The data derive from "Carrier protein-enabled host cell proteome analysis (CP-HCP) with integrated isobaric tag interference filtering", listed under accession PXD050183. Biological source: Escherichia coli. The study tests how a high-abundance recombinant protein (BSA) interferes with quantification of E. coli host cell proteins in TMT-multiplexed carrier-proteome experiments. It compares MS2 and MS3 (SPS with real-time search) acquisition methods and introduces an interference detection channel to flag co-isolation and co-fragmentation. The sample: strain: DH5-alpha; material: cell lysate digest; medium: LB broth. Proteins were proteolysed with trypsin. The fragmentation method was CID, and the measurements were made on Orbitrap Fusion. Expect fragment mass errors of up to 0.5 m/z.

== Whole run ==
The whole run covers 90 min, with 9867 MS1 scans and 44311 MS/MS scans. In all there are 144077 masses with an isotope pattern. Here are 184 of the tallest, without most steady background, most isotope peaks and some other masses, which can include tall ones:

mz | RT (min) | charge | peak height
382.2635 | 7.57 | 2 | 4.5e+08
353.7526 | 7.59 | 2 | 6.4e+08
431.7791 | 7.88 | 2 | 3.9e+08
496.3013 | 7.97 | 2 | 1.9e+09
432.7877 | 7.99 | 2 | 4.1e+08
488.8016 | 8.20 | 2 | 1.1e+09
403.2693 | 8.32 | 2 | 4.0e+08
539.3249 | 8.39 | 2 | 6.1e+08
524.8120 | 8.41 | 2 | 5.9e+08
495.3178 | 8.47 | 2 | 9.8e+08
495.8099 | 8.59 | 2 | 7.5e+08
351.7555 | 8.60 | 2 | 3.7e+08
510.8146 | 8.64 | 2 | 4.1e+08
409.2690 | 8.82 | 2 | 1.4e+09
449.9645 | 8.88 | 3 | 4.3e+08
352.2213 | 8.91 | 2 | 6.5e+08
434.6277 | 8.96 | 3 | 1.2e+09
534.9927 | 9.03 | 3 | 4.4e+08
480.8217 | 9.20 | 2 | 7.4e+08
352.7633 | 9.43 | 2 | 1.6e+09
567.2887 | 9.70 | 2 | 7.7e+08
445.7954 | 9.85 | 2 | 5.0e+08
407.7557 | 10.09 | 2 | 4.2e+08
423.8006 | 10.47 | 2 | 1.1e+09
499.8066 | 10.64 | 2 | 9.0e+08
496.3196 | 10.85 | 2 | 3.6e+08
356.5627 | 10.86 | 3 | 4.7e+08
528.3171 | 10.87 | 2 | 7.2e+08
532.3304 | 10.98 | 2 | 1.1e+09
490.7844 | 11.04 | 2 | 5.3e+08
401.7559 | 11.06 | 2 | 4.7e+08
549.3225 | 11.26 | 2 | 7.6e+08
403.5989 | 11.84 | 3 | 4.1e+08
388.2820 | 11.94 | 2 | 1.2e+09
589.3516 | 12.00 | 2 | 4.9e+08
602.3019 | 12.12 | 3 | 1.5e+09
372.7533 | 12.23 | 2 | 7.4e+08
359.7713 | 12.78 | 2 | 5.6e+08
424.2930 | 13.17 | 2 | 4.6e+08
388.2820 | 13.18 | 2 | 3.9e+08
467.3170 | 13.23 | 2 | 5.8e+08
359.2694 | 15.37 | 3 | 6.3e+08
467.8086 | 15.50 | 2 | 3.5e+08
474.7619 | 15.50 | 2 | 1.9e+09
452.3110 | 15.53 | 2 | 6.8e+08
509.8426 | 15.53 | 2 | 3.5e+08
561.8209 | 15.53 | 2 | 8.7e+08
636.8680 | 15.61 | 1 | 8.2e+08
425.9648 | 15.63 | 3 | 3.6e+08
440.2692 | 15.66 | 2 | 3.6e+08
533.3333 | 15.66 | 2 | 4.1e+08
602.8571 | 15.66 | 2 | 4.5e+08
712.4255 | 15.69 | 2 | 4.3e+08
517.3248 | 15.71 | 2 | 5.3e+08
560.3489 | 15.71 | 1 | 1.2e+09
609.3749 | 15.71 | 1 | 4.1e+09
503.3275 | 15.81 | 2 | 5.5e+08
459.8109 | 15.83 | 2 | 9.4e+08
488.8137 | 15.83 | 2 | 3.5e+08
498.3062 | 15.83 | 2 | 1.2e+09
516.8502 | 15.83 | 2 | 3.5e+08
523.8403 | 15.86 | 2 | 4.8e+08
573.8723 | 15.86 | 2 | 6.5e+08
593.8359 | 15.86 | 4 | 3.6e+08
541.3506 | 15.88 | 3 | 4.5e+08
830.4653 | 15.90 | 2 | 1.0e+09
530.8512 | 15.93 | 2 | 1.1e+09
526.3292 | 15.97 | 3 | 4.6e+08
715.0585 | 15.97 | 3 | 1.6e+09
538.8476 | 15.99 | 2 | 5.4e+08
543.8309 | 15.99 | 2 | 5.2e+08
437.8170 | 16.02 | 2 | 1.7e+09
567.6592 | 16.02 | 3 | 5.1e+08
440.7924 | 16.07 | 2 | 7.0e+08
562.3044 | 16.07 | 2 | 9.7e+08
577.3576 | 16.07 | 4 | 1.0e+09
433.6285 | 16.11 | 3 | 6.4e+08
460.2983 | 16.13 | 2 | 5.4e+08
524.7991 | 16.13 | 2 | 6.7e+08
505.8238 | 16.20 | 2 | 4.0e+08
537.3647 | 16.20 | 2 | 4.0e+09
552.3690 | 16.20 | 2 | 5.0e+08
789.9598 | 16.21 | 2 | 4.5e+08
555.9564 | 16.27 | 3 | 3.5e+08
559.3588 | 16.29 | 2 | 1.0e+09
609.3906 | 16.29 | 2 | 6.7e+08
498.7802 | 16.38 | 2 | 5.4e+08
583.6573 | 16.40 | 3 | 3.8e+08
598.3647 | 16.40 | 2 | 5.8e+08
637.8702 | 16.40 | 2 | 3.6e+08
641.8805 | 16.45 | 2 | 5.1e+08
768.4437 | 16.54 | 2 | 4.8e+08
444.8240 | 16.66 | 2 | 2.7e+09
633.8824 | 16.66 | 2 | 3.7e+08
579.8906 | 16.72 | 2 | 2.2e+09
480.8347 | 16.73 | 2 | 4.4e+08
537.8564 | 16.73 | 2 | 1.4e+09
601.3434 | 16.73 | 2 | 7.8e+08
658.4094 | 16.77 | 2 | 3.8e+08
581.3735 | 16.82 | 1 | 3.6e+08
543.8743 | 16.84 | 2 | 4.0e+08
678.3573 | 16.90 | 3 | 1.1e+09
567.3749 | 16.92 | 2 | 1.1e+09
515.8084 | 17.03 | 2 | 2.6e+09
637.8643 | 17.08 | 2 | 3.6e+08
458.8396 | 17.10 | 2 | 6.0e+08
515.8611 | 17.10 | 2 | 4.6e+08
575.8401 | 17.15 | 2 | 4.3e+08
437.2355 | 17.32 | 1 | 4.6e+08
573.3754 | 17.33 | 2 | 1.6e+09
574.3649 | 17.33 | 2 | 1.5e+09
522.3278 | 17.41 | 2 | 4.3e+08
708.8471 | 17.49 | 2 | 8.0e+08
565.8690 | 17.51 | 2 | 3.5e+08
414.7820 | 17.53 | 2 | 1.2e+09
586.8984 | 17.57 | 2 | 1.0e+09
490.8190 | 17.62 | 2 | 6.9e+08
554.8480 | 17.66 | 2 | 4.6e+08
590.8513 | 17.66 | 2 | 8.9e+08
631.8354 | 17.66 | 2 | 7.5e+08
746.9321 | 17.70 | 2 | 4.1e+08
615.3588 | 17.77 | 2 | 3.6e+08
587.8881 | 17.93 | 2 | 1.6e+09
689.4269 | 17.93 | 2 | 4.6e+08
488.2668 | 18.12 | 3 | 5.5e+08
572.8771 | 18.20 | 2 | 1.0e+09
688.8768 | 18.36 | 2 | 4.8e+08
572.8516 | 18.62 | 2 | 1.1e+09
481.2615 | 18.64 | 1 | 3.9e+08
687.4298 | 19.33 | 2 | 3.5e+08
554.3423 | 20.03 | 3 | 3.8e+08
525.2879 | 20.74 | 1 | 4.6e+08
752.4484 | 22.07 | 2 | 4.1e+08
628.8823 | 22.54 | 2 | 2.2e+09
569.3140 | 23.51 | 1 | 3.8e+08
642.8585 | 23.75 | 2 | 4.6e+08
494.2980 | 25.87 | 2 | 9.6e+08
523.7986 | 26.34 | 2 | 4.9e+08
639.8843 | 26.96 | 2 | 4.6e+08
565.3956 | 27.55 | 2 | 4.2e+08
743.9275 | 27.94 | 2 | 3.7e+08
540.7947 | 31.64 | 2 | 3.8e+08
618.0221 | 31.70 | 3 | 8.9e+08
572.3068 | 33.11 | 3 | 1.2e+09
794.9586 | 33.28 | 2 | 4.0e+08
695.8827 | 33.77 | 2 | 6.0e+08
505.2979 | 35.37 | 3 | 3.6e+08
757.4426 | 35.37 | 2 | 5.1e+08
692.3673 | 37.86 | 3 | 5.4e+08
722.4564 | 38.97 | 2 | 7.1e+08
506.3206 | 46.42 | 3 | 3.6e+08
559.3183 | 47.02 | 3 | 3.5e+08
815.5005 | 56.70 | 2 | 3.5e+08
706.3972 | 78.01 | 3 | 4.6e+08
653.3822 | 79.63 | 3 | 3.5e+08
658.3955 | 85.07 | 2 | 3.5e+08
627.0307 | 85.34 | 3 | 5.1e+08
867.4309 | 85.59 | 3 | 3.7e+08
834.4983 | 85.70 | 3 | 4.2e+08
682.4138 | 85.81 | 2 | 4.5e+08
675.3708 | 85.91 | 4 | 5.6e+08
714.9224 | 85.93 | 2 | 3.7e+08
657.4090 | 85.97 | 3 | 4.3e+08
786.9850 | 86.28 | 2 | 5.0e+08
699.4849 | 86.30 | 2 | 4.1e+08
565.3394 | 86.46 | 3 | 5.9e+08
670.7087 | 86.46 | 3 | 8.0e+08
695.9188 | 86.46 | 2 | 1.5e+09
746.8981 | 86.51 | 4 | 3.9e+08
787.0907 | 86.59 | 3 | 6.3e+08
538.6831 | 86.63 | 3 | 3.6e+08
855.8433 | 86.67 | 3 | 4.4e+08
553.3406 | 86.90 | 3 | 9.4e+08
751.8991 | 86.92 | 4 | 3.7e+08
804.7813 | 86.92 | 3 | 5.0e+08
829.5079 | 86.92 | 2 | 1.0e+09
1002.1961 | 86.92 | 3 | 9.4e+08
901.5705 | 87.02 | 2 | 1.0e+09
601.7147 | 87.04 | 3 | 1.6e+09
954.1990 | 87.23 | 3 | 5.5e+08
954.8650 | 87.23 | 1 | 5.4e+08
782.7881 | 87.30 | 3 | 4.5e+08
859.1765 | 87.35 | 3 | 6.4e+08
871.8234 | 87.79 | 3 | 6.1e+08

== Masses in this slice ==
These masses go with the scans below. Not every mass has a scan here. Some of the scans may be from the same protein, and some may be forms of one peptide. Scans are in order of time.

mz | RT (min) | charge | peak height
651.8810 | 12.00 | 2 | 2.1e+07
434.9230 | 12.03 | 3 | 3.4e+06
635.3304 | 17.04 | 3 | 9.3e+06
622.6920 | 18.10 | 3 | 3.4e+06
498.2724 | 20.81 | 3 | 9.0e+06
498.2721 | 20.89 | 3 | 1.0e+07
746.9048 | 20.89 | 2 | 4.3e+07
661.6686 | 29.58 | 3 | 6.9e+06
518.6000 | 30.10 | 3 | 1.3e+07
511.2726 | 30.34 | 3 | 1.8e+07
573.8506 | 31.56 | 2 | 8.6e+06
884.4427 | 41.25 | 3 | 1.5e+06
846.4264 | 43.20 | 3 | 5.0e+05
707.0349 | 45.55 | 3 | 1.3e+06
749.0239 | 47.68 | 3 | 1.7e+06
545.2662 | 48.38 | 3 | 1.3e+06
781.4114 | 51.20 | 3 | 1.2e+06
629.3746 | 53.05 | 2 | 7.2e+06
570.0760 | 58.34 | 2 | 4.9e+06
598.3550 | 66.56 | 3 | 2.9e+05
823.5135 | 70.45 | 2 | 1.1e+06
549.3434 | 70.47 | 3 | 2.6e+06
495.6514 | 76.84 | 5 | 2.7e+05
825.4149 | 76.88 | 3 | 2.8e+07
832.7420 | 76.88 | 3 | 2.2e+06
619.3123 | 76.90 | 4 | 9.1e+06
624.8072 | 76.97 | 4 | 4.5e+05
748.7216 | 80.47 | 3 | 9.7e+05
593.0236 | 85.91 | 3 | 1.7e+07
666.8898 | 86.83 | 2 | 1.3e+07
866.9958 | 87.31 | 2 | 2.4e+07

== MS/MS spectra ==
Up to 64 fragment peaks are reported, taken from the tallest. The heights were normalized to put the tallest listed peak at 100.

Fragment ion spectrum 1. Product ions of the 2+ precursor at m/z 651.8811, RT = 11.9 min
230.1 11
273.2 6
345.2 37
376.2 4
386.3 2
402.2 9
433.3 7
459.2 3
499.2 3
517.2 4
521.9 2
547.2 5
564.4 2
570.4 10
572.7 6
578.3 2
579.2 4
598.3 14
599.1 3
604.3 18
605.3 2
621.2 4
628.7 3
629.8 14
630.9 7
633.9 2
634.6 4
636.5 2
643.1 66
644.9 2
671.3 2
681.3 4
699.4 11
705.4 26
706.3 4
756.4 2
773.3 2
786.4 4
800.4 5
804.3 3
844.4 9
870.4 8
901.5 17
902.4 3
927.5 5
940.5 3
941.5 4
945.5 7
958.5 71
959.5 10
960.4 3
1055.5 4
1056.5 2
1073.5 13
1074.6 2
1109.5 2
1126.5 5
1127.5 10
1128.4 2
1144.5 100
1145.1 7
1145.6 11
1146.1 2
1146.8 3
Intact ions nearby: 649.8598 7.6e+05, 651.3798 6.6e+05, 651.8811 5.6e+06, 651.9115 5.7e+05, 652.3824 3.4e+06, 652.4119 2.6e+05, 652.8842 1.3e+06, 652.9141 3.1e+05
Proposed peptide: (+229.16)-DGPVTGNGK(+229.16) (confidence 0.99)
What each peak is:
ion	m/z
b1	345.2
y1	376.2
b2	402.2
y2	433.3
b3	499.2
y3	547.2
a4	570.4
b4	598.3
y4	604.3
y4 iso1	605.3
p-H2O^2+	643.1
b5-H2O	681.3
b5	699.4
y5	705.4
y5 iso1	706.3
b6	756.4
y6-H2O	786.4
y6	804.3
b7	870.4
y7	901.5
y7 iso1	902.4
b8	927.5
y8-H2O	940.5
y8-NH3	941.5
y8	958.5
y8 iso1	959.5

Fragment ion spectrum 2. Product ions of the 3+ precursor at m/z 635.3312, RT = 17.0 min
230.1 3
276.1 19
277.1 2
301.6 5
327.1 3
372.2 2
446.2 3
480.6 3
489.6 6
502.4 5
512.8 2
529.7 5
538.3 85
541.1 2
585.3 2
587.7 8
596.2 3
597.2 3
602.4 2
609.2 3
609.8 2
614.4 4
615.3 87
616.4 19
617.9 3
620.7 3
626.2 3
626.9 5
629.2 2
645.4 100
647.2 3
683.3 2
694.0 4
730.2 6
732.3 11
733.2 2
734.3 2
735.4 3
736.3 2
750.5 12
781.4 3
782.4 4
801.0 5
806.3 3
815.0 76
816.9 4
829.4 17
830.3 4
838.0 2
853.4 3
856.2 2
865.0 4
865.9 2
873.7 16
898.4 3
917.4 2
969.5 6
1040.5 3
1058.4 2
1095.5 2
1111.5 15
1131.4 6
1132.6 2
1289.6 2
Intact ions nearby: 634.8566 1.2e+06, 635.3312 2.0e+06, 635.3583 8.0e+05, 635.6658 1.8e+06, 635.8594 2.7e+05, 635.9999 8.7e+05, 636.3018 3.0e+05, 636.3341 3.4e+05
Proposed peptide: (+229.16)-SERFPNDVDPIETR (confidence 0.99)
What each peak is:
ion	m/z
y2	276.1
b3^2+	301.6
b2	446.2
b7^2+	538.3
b8^2+	587.7
b3	602.4
y5	615.3
y5 iso1	616.4
b9^2+	645.4
b10^2+	694.0
b4-NH3	732.3
b4-NH3 iso1	733.2
b11^2+	750.5
b12^2+	815.0
y7	829.4
y7 iso1	830.3
y9-H2O	1040.5
b9	1289.6

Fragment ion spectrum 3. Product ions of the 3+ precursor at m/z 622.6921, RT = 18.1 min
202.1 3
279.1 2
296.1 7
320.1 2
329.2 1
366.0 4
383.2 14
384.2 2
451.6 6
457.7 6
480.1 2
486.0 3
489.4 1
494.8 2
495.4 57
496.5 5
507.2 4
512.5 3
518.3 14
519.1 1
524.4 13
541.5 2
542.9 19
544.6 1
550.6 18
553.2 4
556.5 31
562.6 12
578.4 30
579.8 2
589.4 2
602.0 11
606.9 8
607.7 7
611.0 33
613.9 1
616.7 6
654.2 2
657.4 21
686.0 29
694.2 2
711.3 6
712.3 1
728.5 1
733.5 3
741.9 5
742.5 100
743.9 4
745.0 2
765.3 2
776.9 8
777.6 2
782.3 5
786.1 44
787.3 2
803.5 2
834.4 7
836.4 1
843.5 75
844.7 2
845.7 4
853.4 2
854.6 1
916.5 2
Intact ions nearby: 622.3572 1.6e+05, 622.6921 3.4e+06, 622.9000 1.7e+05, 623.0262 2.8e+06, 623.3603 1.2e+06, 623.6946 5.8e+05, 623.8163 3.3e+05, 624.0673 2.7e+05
Proposed peptide: (+229.16)-K(+229.16)GGVNVAAGTGISNY (confidence 0.99)
What each peak is:
ion	m/z
y2	296.1
y3-NH3	366.0
y3	383.2
y3 iso1	384.2
b7^2+	542.9
y5	553.2
b8^2+	578.4
b9^2+	606.9
b10^2+	657.4
b11^2+	686.0
y7	711.3
y7 iso1	712.3
b12^2+	742.5
y8	782.3
b13^2+	786.1

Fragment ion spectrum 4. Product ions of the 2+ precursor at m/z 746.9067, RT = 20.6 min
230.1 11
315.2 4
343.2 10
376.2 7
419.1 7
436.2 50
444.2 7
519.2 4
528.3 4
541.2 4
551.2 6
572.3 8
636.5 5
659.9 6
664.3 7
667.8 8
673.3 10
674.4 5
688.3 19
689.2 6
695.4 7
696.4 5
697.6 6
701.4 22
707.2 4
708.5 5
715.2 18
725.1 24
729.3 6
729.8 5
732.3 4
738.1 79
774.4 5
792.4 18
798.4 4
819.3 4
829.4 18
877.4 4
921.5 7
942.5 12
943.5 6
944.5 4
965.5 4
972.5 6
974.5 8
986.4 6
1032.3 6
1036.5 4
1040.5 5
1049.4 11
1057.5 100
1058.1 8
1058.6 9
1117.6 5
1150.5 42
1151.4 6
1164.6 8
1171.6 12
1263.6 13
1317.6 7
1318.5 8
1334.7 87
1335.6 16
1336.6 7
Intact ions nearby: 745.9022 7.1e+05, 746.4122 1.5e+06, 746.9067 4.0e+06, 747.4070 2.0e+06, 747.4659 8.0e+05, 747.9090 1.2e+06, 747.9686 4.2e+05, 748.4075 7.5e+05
Proposed peptide: (+229.16)-LTQEQLDNFR (confidence 0.99)
What each peak is:
ion	m/z
a1	315.2
b1	343.2
y3-NH3	419.1
y3	436.2
b2	444.2
y4	551.2
b3	572.3
y5	664.3
a4	673.3
b4	701.4
p-H2O^2+	738.1
y6-H2O	774.4
y6	792.4
b5	829.4
y7	921.5
b6	942.5
b6 iso1	943.5
b7-NH3	1040.5
y8	1049.4
b7	1057.5
y9	1150.5
y9 iso1	1151.4
b8	1171.6
b9	1318.5

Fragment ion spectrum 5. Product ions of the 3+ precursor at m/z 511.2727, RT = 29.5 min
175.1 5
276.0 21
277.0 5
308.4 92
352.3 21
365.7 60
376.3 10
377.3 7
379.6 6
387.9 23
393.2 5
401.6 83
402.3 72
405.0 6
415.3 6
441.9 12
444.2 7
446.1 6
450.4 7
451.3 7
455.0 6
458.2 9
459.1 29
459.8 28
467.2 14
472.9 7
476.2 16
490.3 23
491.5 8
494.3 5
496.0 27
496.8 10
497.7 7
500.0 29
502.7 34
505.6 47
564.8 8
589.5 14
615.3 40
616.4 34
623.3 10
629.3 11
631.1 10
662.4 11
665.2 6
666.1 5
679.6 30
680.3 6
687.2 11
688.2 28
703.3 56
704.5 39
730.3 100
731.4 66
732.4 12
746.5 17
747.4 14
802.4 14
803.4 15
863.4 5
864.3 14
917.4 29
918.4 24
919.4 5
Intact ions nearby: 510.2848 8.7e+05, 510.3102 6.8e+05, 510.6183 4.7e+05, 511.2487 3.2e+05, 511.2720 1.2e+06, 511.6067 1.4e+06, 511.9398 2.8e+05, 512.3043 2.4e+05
Against scan 2, the neutral mass is about 372.18 Da lighter. Recurring here: that scan's y2 and y5. Shifted by that mass, divided by the ion's charge: scan 2's b7^2+ to 352.3 (b4^2+ here), b8^2+ to 401.6 (b5^2+ here), b9 to 917.4 (b6 here), b9^2+ to 459.1 (b6^2+ here), b12^2+ to 629.3 (b9^2+ here).
Proposed peptide: (+229.16)-FPNDVDPIETR (confidence 0.99)
What each peak is:
ion	m/z
y1	175.1
y2	276.0
y5^2+	308.4
b4^2+	352.3
y6^2+	365.7
b5^2+	401.6
y3	405.0
y7^2+	415.3
b6^2+	459.1
y8^2+	472.9
p-H2O^3+	505.6
y5	615.3
b9^2+	629.3
b10^2+	679.6
b4	703.3
y6	730.3
b5	802.4
b6	917.4

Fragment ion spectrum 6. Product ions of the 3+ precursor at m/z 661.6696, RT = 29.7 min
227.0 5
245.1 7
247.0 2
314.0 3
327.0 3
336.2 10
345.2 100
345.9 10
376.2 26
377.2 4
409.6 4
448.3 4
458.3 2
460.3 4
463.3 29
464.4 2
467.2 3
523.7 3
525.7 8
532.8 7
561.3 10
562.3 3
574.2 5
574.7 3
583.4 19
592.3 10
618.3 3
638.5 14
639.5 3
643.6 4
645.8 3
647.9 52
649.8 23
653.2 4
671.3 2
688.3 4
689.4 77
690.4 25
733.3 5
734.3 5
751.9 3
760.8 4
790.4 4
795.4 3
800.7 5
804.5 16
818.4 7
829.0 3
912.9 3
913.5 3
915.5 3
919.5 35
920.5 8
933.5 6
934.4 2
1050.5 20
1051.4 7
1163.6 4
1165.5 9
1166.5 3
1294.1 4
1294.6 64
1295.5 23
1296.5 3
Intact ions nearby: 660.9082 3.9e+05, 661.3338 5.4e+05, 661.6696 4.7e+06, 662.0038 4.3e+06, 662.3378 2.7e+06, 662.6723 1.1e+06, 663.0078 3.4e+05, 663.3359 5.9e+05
Proposed peptide: (+229.16)-AFLGDGEMDEPESK(+229.16) (confidence 0.99)
What each peak is:
ion	m/z
y4^2+	345.2
y1	376.2
y1 iso1	377.2
b2	448.3
b7^2+	460.3
y2	463.3
y2 iso1	464.4
y6^2+	467.2
b8^2+	525.7
y7^2+	532.8
b3	561.3
b3 iso1	562.3
b9^2+	583.4
y3	592.3
b4	618.3
b10^2+	647.9
y4-H2O	671.3
y4	689.4
y4 iso1	690.4
b5	733.3
b12-H2O^2+	751.9
b12^2+	760.8
b6	790.4
b13-H2O^2+	795.4
b13^2+	804.5
y5	818.4
y6-H2O	915.5
b7	919.5
b7 iso1	920.5
y6	933.5
y6 iso1	934.4
b8	1050.5
b8 iso1	1051.4
b9	1165.5
b9 iso1	1166.5
b10	1294.6
b10 iso1	1295.5

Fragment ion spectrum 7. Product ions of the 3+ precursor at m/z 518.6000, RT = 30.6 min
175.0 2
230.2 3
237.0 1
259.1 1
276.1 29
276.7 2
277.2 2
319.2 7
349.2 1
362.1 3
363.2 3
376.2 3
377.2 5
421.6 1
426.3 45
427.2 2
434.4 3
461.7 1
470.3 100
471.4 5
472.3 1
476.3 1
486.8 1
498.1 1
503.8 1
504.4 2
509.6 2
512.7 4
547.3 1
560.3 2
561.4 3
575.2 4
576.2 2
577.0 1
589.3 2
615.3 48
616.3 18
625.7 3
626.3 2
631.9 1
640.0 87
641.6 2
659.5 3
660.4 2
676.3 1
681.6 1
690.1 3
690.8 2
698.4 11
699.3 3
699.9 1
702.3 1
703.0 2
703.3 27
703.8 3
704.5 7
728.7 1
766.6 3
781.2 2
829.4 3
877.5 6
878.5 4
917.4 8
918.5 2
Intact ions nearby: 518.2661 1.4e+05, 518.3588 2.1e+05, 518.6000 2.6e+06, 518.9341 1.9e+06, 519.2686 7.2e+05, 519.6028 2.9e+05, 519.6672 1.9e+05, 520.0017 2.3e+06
Proposed peptide: no confident match

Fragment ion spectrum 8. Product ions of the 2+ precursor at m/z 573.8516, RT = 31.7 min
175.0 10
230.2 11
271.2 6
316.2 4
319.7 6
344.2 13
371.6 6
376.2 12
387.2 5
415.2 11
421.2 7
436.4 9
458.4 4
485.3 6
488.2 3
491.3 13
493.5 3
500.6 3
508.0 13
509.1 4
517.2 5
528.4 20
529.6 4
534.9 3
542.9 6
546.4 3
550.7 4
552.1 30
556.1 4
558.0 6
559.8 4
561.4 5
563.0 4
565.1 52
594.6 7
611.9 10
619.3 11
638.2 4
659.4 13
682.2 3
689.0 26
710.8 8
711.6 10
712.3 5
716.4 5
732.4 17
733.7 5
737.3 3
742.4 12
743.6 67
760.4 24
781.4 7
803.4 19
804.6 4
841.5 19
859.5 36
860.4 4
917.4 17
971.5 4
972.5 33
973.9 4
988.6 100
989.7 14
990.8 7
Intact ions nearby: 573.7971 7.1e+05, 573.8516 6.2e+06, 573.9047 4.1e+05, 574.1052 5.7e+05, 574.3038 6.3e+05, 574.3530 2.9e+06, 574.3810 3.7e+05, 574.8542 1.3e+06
Proposed peptide: (+229.16)-NAIMTVLR (confidence 0.99)
What each peak is:
ion	m/z
y1	175.0
y2-NH3	271.2
a1	316.2
b1	344.2
b2	415.2
y4	488.2
b3	528.4
b3 iso1	529.6
p-H2O^2+	565.1
y5	619.3
b4	659.4
y6	732.4
b5-H2O	742.4
b5	760.4
y7	803.4
y7 iso1	804.6
b6-H2O	841.5
b6	859.5
b6 iso1	860.4
b7	972.5

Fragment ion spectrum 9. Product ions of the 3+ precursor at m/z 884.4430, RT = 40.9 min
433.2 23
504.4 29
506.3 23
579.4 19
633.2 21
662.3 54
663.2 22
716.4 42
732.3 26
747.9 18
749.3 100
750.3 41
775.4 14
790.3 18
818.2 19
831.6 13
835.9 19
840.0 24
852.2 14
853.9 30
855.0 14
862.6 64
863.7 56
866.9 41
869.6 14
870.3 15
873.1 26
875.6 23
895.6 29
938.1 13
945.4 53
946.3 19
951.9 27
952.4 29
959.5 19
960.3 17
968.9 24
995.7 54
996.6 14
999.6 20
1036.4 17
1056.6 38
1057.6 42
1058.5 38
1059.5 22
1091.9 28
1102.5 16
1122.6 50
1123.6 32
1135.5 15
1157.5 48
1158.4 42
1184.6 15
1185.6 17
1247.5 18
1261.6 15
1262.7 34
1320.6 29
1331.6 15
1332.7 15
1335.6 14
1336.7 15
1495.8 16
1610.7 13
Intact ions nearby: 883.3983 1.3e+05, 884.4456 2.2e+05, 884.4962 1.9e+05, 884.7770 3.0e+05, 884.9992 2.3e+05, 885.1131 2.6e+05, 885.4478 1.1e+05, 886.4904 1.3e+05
Proposed peptide: (+229.16)-NEQDGGDLVYFQGHISPGVYAR (confidence 0.99)
What each peak is:
ion	m/z
b9^2+	579.4
y6	662.3
y6 iso1	663.2
b4	716.4
y7-NH3	732.3
y13^2+	747.9
y7	749.3
y7 iso1	750.3
y15^2+	853.9
y8	862.6
b14^2+	895.6
b7	945.4
b7 iso1	946.3
b15^2+	952.4
y18-H2O^2+	959.5
y18^2+	968.9
b16^2+	995.7
y9	999.6
y10	1056.6
b9	1157.5
b9 iso1	1158.4
y11	1184.6
b10	1320.6
y12	1331.6
y12 iso1	1332.7

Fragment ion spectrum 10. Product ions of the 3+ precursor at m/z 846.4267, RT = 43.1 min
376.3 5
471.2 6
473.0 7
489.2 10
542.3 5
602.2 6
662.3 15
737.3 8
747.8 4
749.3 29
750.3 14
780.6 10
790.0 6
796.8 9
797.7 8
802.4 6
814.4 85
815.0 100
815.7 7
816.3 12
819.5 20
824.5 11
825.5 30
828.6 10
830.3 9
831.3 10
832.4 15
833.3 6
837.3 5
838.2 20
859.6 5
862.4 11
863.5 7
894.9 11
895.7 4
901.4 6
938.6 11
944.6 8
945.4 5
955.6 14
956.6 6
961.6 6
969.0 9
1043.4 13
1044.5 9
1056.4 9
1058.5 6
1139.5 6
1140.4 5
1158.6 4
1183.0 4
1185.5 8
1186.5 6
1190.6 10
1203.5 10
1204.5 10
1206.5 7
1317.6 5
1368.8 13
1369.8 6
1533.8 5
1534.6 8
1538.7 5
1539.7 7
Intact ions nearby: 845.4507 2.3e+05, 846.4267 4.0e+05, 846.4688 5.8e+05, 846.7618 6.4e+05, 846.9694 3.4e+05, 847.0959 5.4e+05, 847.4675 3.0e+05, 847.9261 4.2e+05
Relative to scan 9, this peptide measures about 114.05 Da lighter. The peaks in common include that scan's y6, y7, y8, y13^2+ and y18^2+. Moved by the same mass, divided by the ion's charge: scan 9's b4 to 602.2 (b3 here), b7 to 831.3 (b6 here), b9 to 1043.4 (b8 here), b10 to 1206.5 (b9 here), b14^2+ to 838.2 (b13^2+ here).
Proposed peptide: (+229.16)-EQDGGDLVYFQGHISPGVYAR (confidence 0.98)
What each peak is:
ion	m/z
b3	602.2
y6	662.3
y13^2+	747.8
y7	749.3
y7 iso1	750.3
b6-NH3	814.4
b6	831.3
b13^2+	838.2
y8	862.4
y8 iso1	863.5
b14^2+	894.9
b15^2+	938.6
y18^2+	969.0
b8	1043.4
b8 iso1	1044.5
b9	1206.5
b12	1538.7

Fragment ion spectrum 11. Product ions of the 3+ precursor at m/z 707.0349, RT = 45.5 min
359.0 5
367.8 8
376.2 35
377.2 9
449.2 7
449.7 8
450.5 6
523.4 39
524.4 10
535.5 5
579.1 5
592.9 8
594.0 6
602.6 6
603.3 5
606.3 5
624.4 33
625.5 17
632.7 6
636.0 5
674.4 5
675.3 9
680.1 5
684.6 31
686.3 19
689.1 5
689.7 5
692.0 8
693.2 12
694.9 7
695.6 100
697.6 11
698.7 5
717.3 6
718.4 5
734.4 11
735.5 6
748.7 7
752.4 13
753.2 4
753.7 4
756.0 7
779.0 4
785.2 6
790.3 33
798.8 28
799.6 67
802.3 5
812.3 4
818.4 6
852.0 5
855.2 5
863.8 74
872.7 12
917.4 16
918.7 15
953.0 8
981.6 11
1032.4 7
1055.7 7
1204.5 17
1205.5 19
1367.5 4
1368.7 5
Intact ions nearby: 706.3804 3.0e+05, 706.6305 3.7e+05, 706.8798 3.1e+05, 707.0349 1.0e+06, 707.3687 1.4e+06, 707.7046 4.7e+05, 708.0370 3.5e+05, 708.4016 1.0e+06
Proposed peptide: (+229.16)-LMNETVDGDYQTFK(+229.16) (confidence 0.99)
What each peak is:
ion	m/z
y1	376.2
y1 iso1	377.2
y2	523.4
y2 iso1	524.4
y8-H2O^2+	592.9
y3-H2O	606.3
y3	624.4
y3 iso1	625.5
b10-H2O^2+	675.3
b10^2+	684.6
b4	717.3
y4-H2O	734.4
y4	752.4
b12^2+	798.8
b5	818.4
b13-H2O^2+	863.8
b13^2+	872.7
b6	917.4
b7	1032.4
b9	1204.5
b10	1367.5

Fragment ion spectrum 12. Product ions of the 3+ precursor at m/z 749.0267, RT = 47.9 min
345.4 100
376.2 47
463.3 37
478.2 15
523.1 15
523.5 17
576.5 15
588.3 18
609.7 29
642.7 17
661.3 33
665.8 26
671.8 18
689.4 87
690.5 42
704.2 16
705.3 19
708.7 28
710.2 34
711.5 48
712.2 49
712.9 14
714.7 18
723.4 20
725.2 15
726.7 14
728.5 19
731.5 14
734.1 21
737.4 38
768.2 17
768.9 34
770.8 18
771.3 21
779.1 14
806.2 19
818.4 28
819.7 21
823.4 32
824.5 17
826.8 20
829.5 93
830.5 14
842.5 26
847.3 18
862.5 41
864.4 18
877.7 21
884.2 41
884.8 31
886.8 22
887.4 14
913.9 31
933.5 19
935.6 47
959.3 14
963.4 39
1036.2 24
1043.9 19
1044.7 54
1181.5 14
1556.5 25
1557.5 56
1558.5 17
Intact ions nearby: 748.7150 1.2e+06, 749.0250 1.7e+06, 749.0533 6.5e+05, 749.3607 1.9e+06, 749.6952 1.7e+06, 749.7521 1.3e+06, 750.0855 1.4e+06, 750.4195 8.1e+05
Against scan 6, this peptide measures about 262.07 Da heavier. The peaks in common include that scan's y1, y2, y4, y4^2+, y5 and y6. Shifted by that mass, divided by the ion's charge: that scan's b2 to 710.2 (b6 here), b3 to 823.4 (b7 here), b7 to 1181.5 (b11 here), b9^2+ to 714.7 (b13^2+ here), b10 to 1556.5 (b14 here).
Proposed peptide: QTVYAFLGDGEMDEPESK(+229.16) (confidence 0.99)
What each peak is:
ion	m/z
y4^2+	345.4
y1	376.2
y2	463.3
y4	689.4
y4 iso1	690.5
b13-H2O^2+	705.3
b6	710.2
y11^2+	712.2
b13^2+	714.7
y12^2+	768.2
b14^2+	779.1
y5	818.4
b7	823.4
b7 iso1	824.5
y14^2+	877.7
y6	933.5
b17^2+	935.6
y15^2+	959.3
b11	1181.5
b14	1556.5

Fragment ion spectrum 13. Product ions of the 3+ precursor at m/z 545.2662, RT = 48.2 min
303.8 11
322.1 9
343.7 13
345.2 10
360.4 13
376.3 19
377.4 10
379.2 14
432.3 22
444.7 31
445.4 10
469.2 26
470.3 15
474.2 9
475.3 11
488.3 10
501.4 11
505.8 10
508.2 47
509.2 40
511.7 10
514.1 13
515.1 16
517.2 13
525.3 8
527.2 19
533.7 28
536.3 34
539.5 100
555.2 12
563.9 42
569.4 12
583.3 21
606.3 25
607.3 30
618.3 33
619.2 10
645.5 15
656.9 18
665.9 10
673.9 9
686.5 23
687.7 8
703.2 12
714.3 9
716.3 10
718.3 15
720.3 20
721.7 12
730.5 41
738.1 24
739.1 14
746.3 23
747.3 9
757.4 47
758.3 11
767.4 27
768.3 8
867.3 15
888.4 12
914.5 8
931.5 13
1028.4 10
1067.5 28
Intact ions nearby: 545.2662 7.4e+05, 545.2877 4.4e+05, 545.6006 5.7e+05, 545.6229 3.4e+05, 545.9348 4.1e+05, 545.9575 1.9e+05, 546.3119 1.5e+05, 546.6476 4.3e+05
Proposed peptide: (+229.16)-YDVC(+57.02)FNHFFR (confidence 0.99)
What each peak is:
ion	m/z
y4^2+	303.8
y2	322.1
y3	469.2
b2	508.2
y7^2+	514.1
p-H2O^3+	539.5
y8^2+	563.9
b7^2+	583.3
y4	606.3
b3	607.3
b8^2+	656.9
y5	720.3
b9^2+	730.5
b4	767.4
b4 iso1	768.3
y6	867.3
b5	914.5
b6	1028.4

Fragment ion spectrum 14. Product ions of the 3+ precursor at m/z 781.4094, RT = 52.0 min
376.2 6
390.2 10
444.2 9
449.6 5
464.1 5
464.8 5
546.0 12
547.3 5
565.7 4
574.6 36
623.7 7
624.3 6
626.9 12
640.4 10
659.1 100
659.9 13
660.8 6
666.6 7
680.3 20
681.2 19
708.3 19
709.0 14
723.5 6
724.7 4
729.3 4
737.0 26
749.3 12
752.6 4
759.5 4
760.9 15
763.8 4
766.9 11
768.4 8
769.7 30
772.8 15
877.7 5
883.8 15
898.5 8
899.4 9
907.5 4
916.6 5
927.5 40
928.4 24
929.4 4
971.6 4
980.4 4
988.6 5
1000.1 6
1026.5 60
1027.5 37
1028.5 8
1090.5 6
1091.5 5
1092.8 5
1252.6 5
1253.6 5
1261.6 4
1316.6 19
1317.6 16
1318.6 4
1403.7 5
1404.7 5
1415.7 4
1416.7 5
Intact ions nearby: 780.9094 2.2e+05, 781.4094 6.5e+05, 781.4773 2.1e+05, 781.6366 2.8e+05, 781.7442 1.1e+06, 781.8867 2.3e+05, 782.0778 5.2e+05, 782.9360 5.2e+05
Proposed peptide: (+229.16)-TIPVEEQPEYPGNLELER (confidence 0.99)
What each peak is:
ion	m/z
b2	444.2
y9^2+	546.0
b9^2+	626.9
b4	640.4
y11^2+	659.1
b10^2+	708.3
b6	898.5
b14^2+	899.4
y8	927.5
y8 iso1	928.4
b7	1026.5
b7 iso1	1027.5
y9	1090.5
y9 iso1	1091.5
b9	1252.6
b9 iso1	1253.6
y11	1316.6
y11 iso1	1317.6
b10	1415.7

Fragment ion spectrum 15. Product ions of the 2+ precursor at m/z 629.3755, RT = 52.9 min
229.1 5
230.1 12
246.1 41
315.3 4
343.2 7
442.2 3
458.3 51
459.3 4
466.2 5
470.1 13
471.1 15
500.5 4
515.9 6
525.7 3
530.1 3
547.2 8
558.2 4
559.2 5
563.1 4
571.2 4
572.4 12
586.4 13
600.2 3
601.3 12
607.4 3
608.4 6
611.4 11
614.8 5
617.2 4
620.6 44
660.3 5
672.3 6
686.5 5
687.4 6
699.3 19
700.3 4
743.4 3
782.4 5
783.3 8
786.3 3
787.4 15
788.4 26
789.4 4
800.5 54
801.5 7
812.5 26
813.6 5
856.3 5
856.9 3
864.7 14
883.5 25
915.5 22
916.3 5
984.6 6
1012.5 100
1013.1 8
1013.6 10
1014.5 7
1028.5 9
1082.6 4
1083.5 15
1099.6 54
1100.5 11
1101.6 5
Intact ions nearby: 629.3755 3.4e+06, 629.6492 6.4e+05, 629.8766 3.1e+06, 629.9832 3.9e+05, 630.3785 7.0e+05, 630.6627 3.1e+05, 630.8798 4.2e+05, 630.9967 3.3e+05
Proposed peptide: (+229.16)-IDQLLAEAR (confidence 0.99)
What each peak is:
ion	m/z
y2-NH3	229.1
y2	246.1
a1	315.3
b1	343.2
b2	458.3
b2 iso1	459.3
y5	559.2
b3	586.4
p-H2O^2+	620.6
y6	672.3
b4	699.3
b4 iso1	700.3
y7-H2O	782.4
y7-NH3	783.3
y7	800.5
y7 iso1	801.5
b5	812.5
b5 iso1	813.6
b6	883.5
y8	915.5
y8 iso1	916.3
a7	984.6
b7	1012.5
b8	1083.5

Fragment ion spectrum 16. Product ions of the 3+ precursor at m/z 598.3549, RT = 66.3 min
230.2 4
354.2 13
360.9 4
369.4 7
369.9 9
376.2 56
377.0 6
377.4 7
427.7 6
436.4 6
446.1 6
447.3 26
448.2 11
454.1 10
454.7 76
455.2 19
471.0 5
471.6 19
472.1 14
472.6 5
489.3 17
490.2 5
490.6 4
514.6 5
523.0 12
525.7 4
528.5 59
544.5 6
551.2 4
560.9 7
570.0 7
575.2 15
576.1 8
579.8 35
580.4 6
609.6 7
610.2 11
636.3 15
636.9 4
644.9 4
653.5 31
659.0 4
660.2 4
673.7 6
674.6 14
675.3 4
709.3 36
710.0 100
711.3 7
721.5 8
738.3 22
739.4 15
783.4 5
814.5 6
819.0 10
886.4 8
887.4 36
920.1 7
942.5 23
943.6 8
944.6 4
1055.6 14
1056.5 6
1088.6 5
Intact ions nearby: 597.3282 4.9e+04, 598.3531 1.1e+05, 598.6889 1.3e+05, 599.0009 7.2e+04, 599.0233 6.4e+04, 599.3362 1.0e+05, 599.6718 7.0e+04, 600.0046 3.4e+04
Proposed peptide: (+229.16)-M(+15.99)GLGPIGAIYQAK(+229.16) (confidence 0.95)
What each peak is:
ion	m/z
y4^2+	369.9
y1	376.2
b7^2+	436.4
y2	447.3
b8^2+	471.6
b9^2+	528.5
y3	575.2
b10^2+	610.2
b12^2+ or y12^2+	709.3
y4	738.3
b6	814.5
b8	942.5
b8 iso1	943.6
b9	1055.6
b9 iso1	1056.5

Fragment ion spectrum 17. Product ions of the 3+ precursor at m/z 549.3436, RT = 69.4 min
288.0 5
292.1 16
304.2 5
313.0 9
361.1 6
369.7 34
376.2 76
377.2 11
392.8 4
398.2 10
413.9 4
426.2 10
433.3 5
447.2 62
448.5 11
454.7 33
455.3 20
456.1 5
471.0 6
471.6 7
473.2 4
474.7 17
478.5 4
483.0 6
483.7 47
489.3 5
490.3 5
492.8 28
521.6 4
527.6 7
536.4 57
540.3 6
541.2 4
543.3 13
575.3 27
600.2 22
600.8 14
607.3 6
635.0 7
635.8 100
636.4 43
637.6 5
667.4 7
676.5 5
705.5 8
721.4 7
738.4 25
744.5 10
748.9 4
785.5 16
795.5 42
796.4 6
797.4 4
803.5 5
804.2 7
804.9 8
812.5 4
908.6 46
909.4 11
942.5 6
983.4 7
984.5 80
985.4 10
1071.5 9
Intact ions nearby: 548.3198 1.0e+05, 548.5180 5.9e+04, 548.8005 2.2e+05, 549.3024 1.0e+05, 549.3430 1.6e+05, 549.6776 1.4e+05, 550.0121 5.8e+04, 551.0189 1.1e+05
Compared with scan 16, the neutral mass is about 147.03 Da lighter. Shared peaks include that scan's y1, y2, y3, y4 and y4^2+. Shifted by that mass, divided by the ion's charge: scan 16's b6 to 667.4 (b5 here), b8 to 795.5 (b7 here), b8^2+ to 398.2 (b7^2+ here), b9 to 908.6 (b8 here), b9^2+ to 454.7 (b8^2+ here).
Proposed peptide: (+229.16)-GLGPIGAIYQAK(+229.16) (confidence 0.99)
What each peak is:
ion	m/z
y4^2+	369.7
y1	376.2
y1 iso1	377.2
b7^2+	398.2
y5^2+	426.2
y2	447.2
b8^2+	454.7
y7^2+	490.3
b9^2+	536.4
p-H2O^3+	543.3
y3	575.3
b10^2+	600.2
b11^2+	635.8
b5	667.4
y4-NH3	721.4
y4	738.4
b7	795.5
b7 iso1	796.4
b8	908.6
b8 iso1	909.4
b9	1071.5

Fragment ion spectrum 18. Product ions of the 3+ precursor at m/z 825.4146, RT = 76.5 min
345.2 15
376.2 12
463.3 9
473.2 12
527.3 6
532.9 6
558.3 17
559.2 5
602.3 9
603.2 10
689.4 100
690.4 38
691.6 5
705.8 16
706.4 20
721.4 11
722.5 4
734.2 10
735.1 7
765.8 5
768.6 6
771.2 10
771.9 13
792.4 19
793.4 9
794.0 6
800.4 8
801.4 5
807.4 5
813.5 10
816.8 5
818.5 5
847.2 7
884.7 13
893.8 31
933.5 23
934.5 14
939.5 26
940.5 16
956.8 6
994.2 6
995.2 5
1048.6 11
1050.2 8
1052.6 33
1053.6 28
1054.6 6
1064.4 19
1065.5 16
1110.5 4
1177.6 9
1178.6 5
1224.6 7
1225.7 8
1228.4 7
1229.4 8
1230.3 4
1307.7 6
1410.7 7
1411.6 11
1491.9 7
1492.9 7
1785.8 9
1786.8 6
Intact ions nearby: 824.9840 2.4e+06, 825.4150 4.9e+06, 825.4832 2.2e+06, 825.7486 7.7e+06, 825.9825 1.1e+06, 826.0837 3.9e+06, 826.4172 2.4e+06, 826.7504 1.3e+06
Relative to scan 12, the neutral mass is about 229.16 Da heavier. The peaks in common include that scan's y1, y2, y4, y4^2+, y5, y6 and y12^2+. Moved by the same mass, divided by the ion's charge: scan 12's b6 to 939.5, b7 to 1052.6, b11 to 1410.7, b14 to 1785.8, b14^2+ to 893.8.
Proposed peptide: (+229.16)-QTVYAFLGDGEMDEPESK(+229.16) (confidence 0.99)
What each peak is:
ion	m/z
y4^2+	345.2
y1	376.2
y2	463.3
y7^2+	532.9
b3	558.3
b3 iso1	559.2
y4	689.4
y4 iso1	690.4
b11^2+	705.8
b4	721.4
b4 iso1	722.5
y12^2+	768.6
b12^2+	771.2
b5	792.4
b5 iso1	793.4
y5-H2O	800.4
y5	818.5
b14^2+	893.8
y6	933.5
y6 iso1	934.5
b6	939.5
b6 iso1	940.5
b17^2+ or y17-H2O^2+	1050.2
b7	1052.6
y7	1064.4
y7 iso1	1065.5
b9	1224.6
b11	1410.7
b14	1785.8
b14 iso1	1786.8

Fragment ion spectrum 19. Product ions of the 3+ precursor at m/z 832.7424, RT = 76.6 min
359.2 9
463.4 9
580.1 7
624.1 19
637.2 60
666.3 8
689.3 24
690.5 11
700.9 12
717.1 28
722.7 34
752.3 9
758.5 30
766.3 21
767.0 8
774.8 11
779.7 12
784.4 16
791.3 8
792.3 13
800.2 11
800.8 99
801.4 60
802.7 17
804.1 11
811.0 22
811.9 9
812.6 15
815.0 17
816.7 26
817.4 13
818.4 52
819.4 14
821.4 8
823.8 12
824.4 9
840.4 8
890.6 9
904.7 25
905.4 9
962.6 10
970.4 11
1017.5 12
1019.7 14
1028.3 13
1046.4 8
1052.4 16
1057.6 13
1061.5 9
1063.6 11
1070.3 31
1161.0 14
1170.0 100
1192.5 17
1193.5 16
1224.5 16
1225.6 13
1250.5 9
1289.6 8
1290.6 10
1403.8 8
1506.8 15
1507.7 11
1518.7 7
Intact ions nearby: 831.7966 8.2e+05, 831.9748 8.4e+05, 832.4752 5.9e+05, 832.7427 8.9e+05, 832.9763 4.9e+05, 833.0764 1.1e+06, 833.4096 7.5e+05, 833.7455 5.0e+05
Compared with scan 18, this peptide measures about 21.98 Da heavier. Shared peaks include scan 18's b5, b7, b9, y2, y4 and y5. Shifted by that mass, divided by the ion's charge: that scan's b11^2+ to 717.1, b14^2+ to 904.7, y12^2+ to 779.7.
Proposed peptide: (+229.16)-QTVYAFLGDGEMDEPESK(+229.16) with a sodium ion in place of a proton (+21.982 Da); the site is not settled (confidence 0.90)
What each peak is:
ion	m/z
y1-NH3	359.2
y2	463.4
y9^2+	637.2
y4	689.3
y4 iso1	690.5
b11^2+	717.1
y11^2+	722.7
y12^2+	779.7
b5	792.3
y5-NH3	801.4
y5	818.4
y5 iso1	819.4
b14^2+	904.7
y15^2+	970.4
b16^2+	1017.5
y16^2+	1019.7
y7-H2O	1046.4
b7	1052.4
y17^2+	1070.3
b9	1224.5
b9 iso1	1225.6

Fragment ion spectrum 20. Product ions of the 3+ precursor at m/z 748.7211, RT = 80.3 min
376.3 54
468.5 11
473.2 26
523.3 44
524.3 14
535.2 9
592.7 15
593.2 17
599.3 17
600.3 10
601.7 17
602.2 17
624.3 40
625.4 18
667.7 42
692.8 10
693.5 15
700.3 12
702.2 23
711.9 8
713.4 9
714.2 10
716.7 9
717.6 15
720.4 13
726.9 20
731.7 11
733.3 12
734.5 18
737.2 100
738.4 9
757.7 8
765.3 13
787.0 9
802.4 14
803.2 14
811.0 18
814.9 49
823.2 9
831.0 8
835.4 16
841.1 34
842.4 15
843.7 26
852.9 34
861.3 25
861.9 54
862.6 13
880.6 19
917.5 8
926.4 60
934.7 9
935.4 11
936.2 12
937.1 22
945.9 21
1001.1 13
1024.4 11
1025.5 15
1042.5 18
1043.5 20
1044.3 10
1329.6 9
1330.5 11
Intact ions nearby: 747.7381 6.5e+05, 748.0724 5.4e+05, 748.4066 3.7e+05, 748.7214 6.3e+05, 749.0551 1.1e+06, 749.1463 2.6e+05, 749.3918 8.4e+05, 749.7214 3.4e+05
Compared with scan 11, the neutral mass is about 125.06 Da heavier. Shared peaks include that scan's y1, y2 and y3. Moved by the same mass, divided by the ion's charge: scan 11's b4 to 842.4 (b7 here), b6 to 1042.5 (b9 here), b9 to 1329.6 (b12 here), b13^2+ to 935.4 (b16^2+ here).
Proposed peptide: LIQLMNETVDGDYQTFK(+229.16) (confidence 0.99)
What each peak is:
ion	m/z
y1	376.3
y2	523.3
y2 iso1	524.3
b5	599.3
y8^2+	601.7
y3	624.3
y3 iso1	625.4
b6	713.4
b14^2+	811.0
b7	842.4
b15^2+	861.9
b16^2+	935.4
y14^2+	945.9
b9	1042.5
b12	1329.6

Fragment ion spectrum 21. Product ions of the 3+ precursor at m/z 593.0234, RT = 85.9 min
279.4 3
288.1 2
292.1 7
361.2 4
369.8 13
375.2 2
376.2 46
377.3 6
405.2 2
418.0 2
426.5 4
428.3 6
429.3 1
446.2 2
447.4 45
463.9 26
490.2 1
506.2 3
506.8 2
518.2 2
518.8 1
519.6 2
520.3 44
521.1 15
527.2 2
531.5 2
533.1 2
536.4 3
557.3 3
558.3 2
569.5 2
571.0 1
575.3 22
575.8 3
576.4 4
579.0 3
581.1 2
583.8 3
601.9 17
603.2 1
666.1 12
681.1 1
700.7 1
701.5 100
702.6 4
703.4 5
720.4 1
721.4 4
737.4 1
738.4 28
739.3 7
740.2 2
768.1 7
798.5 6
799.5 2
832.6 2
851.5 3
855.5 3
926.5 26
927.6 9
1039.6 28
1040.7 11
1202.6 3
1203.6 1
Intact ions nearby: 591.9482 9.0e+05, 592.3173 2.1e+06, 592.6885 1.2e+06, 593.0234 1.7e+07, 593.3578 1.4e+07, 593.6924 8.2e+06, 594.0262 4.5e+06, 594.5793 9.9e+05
Against scan 16, this peptide measures about 15.99 Da lighter. Recurring here: that scan's y1, y2, y3, y4 and y4^2+. Moved by the same mass, divided by the ion's charge: scan 16's b6 to 798.5, b7^2+ to 428.3, b8 to 926.5, b8^2+ to 463.9, b9 to 1039.6.
Proposed peptide: (+229.16)-MGLGPIGAIYQAK(+229.16) (confidence 0.99)
What each peak is:
ion	m/z
y3^2+	288.1
b1	361.2
y4^2+	369.8
y1	376.2
y1 iso1	377.3
b7^2+	428.3
y2	447.4
b8^2+	463.9
b9^2+	520.3
y3-H2O	557.3
y3	575.3
b10^2+	601.9
b11^2+	666.1
b12^2+	701.5
y4-NH3	721.4
y4	738.4
y4 iso1	739.3
b6	798.5
b6 iso1	799.5
y5	851.5
b7	855.5
b8	926.5
b8 iso1	927.6
b9	1039.6
b9 iso1	1040.7
b10	1202.6
b10 iso1	1203.6

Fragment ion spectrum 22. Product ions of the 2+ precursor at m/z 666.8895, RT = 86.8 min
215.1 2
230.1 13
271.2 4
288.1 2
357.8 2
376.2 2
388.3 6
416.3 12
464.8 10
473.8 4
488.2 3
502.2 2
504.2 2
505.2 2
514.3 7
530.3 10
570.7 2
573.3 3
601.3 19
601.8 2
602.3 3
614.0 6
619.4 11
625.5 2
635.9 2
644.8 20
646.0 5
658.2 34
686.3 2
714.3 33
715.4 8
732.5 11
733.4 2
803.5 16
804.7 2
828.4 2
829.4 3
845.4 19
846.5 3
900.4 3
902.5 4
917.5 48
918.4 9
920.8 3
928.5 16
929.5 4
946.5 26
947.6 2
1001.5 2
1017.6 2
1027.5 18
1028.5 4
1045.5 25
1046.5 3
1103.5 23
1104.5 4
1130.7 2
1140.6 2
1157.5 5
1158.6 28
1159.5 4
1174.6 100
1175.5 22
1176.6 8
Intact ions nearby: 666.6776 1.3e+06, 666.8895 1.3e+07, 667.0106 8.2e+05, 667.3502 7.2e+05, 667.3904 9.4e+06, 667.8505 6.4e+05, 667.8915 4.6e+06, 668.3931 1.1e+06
Against scan 8, this peptide measures about 186.08 Da heavier. Recurring here: that scan's y5, y6 and y7. Shifted by that mass: that scan's b1 to 530.3 (b2 here), b2 to 601.3 (b3 here), b3 to 714.3 (b4 here), b4 to 845.4 (b5 here), b5 to 946.5 (b6 here).
Proposed peptide: (+229.16)-WNAIMTVLR (confidence 0.99)
What each peak is:
ion	m/z
y2-NH3	271.2
y2	288.1
a1	388.3
b1	416.3
a2	502.2
b2	530.3
a3	573.3
b3	601.3
y5	619.4
p-H2O^2+	658.2
b4	714.3
y6	732.5
y6 iso1	733.4
y7	803.5
b5-NH3	828.4
b5	845.4
b5 iso1	846.5
y8-NH3	900.4
y8	917.5
y8 iso1	918.4
b6-H2O	928.5
b6	946.5
b6 iso1	947.6
a7	1017.6
b7-H2O	1027.5
b7	1045.5
b7 iso1	1046.5
a8	1130.7
b8-H2O	1140.6
b8	1158.6
b8 iso1	1159.5

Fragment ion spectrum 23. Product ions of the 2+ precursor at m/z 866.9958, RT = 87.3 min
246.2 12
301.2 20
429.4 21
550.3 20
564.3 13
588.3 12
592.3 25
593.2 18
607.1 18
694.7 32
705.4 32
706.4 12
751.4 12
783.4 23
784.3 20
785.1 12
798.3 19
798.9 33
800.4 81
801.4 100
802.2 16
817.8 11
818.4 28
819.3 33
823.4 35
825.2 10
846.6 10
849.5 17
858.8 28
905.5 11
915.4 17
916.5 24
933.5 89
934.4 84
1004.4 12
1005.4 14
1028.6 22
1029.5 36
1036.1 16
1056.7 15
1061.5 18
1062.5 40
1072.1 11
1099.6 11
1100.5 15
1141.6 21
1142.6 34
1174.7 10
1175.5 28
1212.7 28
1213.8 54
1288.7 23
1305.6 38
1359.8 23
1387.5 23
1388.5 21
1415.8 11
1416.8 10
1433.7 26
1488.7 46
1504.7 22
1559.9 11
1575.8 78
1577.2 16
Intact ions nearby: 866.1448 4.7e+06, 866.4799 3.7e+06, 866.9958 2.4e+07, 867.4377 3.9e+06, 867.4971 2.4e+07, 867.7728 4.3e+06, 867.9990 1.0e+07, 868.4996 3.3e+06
Relative to scan 15, this peptide measures about 475.24 Da heavier. Recurring here: that scan's y2, y7 and y8. Moved by the same mass: scan 15's b1 to 818.4 (b5 here), b2 to 933.5 (b6 here), b3 to 1061.5 (b7 here), b4 to 1174.7 (b8 here).
Proposed peptide: (+229.16)-AQYLIDQLLAEAR (confidence 0.99)
What each peak is:
ion	m/z
y2	246.2
b1	301.2
a3	564.3
b3	592.3
b4	705.4
b4 iso1	706.4
y7-NH3	783.4
y7	800.4
b5-NH3	801.4
b5	818.4
a6	905.5
y8	915.4
b6-NH3	916.5
b6	933.5
y9	1028.6
b7	1061.5
y10	1141.6
b8	1174.7

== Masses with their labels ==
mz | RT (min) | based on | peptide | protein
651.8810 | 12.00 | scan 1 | (+229.16)-DGPVTGNGK(+229.16) | aceE
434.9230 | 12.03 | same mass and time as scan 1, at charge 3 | (+229.16)-DGPVTGNGK(+229.16) | aceE
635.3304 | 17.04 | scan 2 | (+229.16)-SERFPNDVDPIETR | aceE
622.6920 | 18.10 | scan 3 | (+229.16)-K(+229.16)GGVNVAAGTGISNY | aceE
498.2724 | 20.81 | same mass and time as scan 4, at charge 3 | (+229.16)-LTQEQLDNFR | aceE
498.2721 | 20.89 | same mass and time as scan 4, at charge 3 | (+229.16)-LTQEQLDNFR | aceE
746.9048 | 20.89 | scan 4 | (+229.16)-LTQEQLDNFR | aceE
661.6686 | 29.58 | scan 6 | (+229.16)-AFLGDGEMDEPESK(+229.16) | aceE
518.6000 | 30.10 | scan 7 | not assigned | -
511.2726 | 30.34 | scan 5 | (+229.16)-FPNDVDPIETR | aceE
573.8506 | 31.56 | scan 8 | (+229.16)-NAIMTVLR | aceE
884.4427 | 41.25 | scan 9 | (+229.16)-NEQDGGDLVYFQGHISPGVYAR | aceE
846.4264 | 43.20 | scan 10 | (+229.16)-EQDGGDLVYFQGHISPGVYAR | aceE
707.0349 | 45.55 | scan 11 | (+229.16)-LMNETVDGDYQTFK(+229.16) | aceE
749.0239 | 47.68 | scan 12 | QTVYAFLGDGEMDEPESK(+229.16) | aceE
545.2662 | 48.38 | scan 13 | (+229.16)-YDVC(+57.02)FNHFFR | aceE
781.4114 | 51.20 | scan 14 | (+229.16)-TIPVEEQPEYPGNLELER | aceE
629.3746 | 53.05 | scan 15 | (+229.16)-IDQLLAEAR | aceE
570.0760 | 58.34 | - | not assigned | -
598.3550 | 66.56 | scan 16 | (+229.16)-M(+15.99)GLGPIGAIYQAK(+229.16) | aceE
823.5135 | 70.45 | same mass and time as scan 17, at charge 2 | (+229.16)-GLGPIGAIYQAK(+229.16) | aceE
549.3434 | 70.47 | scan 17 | (+229.16)-GLGPIGAIYQAK(+229.16) | aceE
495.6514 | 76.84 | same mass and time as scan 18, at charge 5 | (+229.16)-QTVYAFLGDGEMDEPESK(+229.16) | aceE
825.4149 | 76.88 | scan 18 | (+229.16)-QTVYAFLGDGEMDEPESK(+229.16) | aceE
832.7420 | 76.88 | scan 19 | (+229.16)-QTVYAFLGDGEMDEPESK(+229.16), carrying a sodium ion in place of a proton (+21.982 Da) at an undetermined site | aceE
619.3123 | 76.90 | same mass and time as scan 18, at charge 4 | (+229.16)-QTVYAFLGDGEMDEPESK(+229.16) | aceE
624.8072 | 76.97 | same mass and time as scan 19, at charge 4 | (+229.16)-QTVYAFLGDGEMDEPESK(+229.16) + a sodium ion in place of a proton (+21.982 Da) (site open) | aceE
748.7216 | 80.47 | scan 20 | LIQLMNETVDGDYQTFK(+229.16) | aceE
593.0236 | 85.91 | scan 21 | (+229.16)-MGLGPIGAIYQAK(+229.16) | aceE
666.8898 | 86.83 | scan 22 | (+229.16)-WNAIMTVLR | aceE
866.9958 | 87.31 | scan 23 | (+229.16)-AQYLIDQLLAEAR | aceE

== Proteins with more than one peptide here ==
- Scans 1, 2, 3, 4, 5, 6, 8, 9, 10, 11, 12, 13, 14, 15, 16, 17, 18, 19, 20, 21, 22 and 23: 19 peptides of Pyruvate dehydrogenase E1 component (aceE, P0AFG9). These scans cover residues 2-15, 33-60, 63-80, 88-96, 118-127, 130-151, 158-167, 195-207, 223-240, 266-274 and 311-327 of its 887 residues.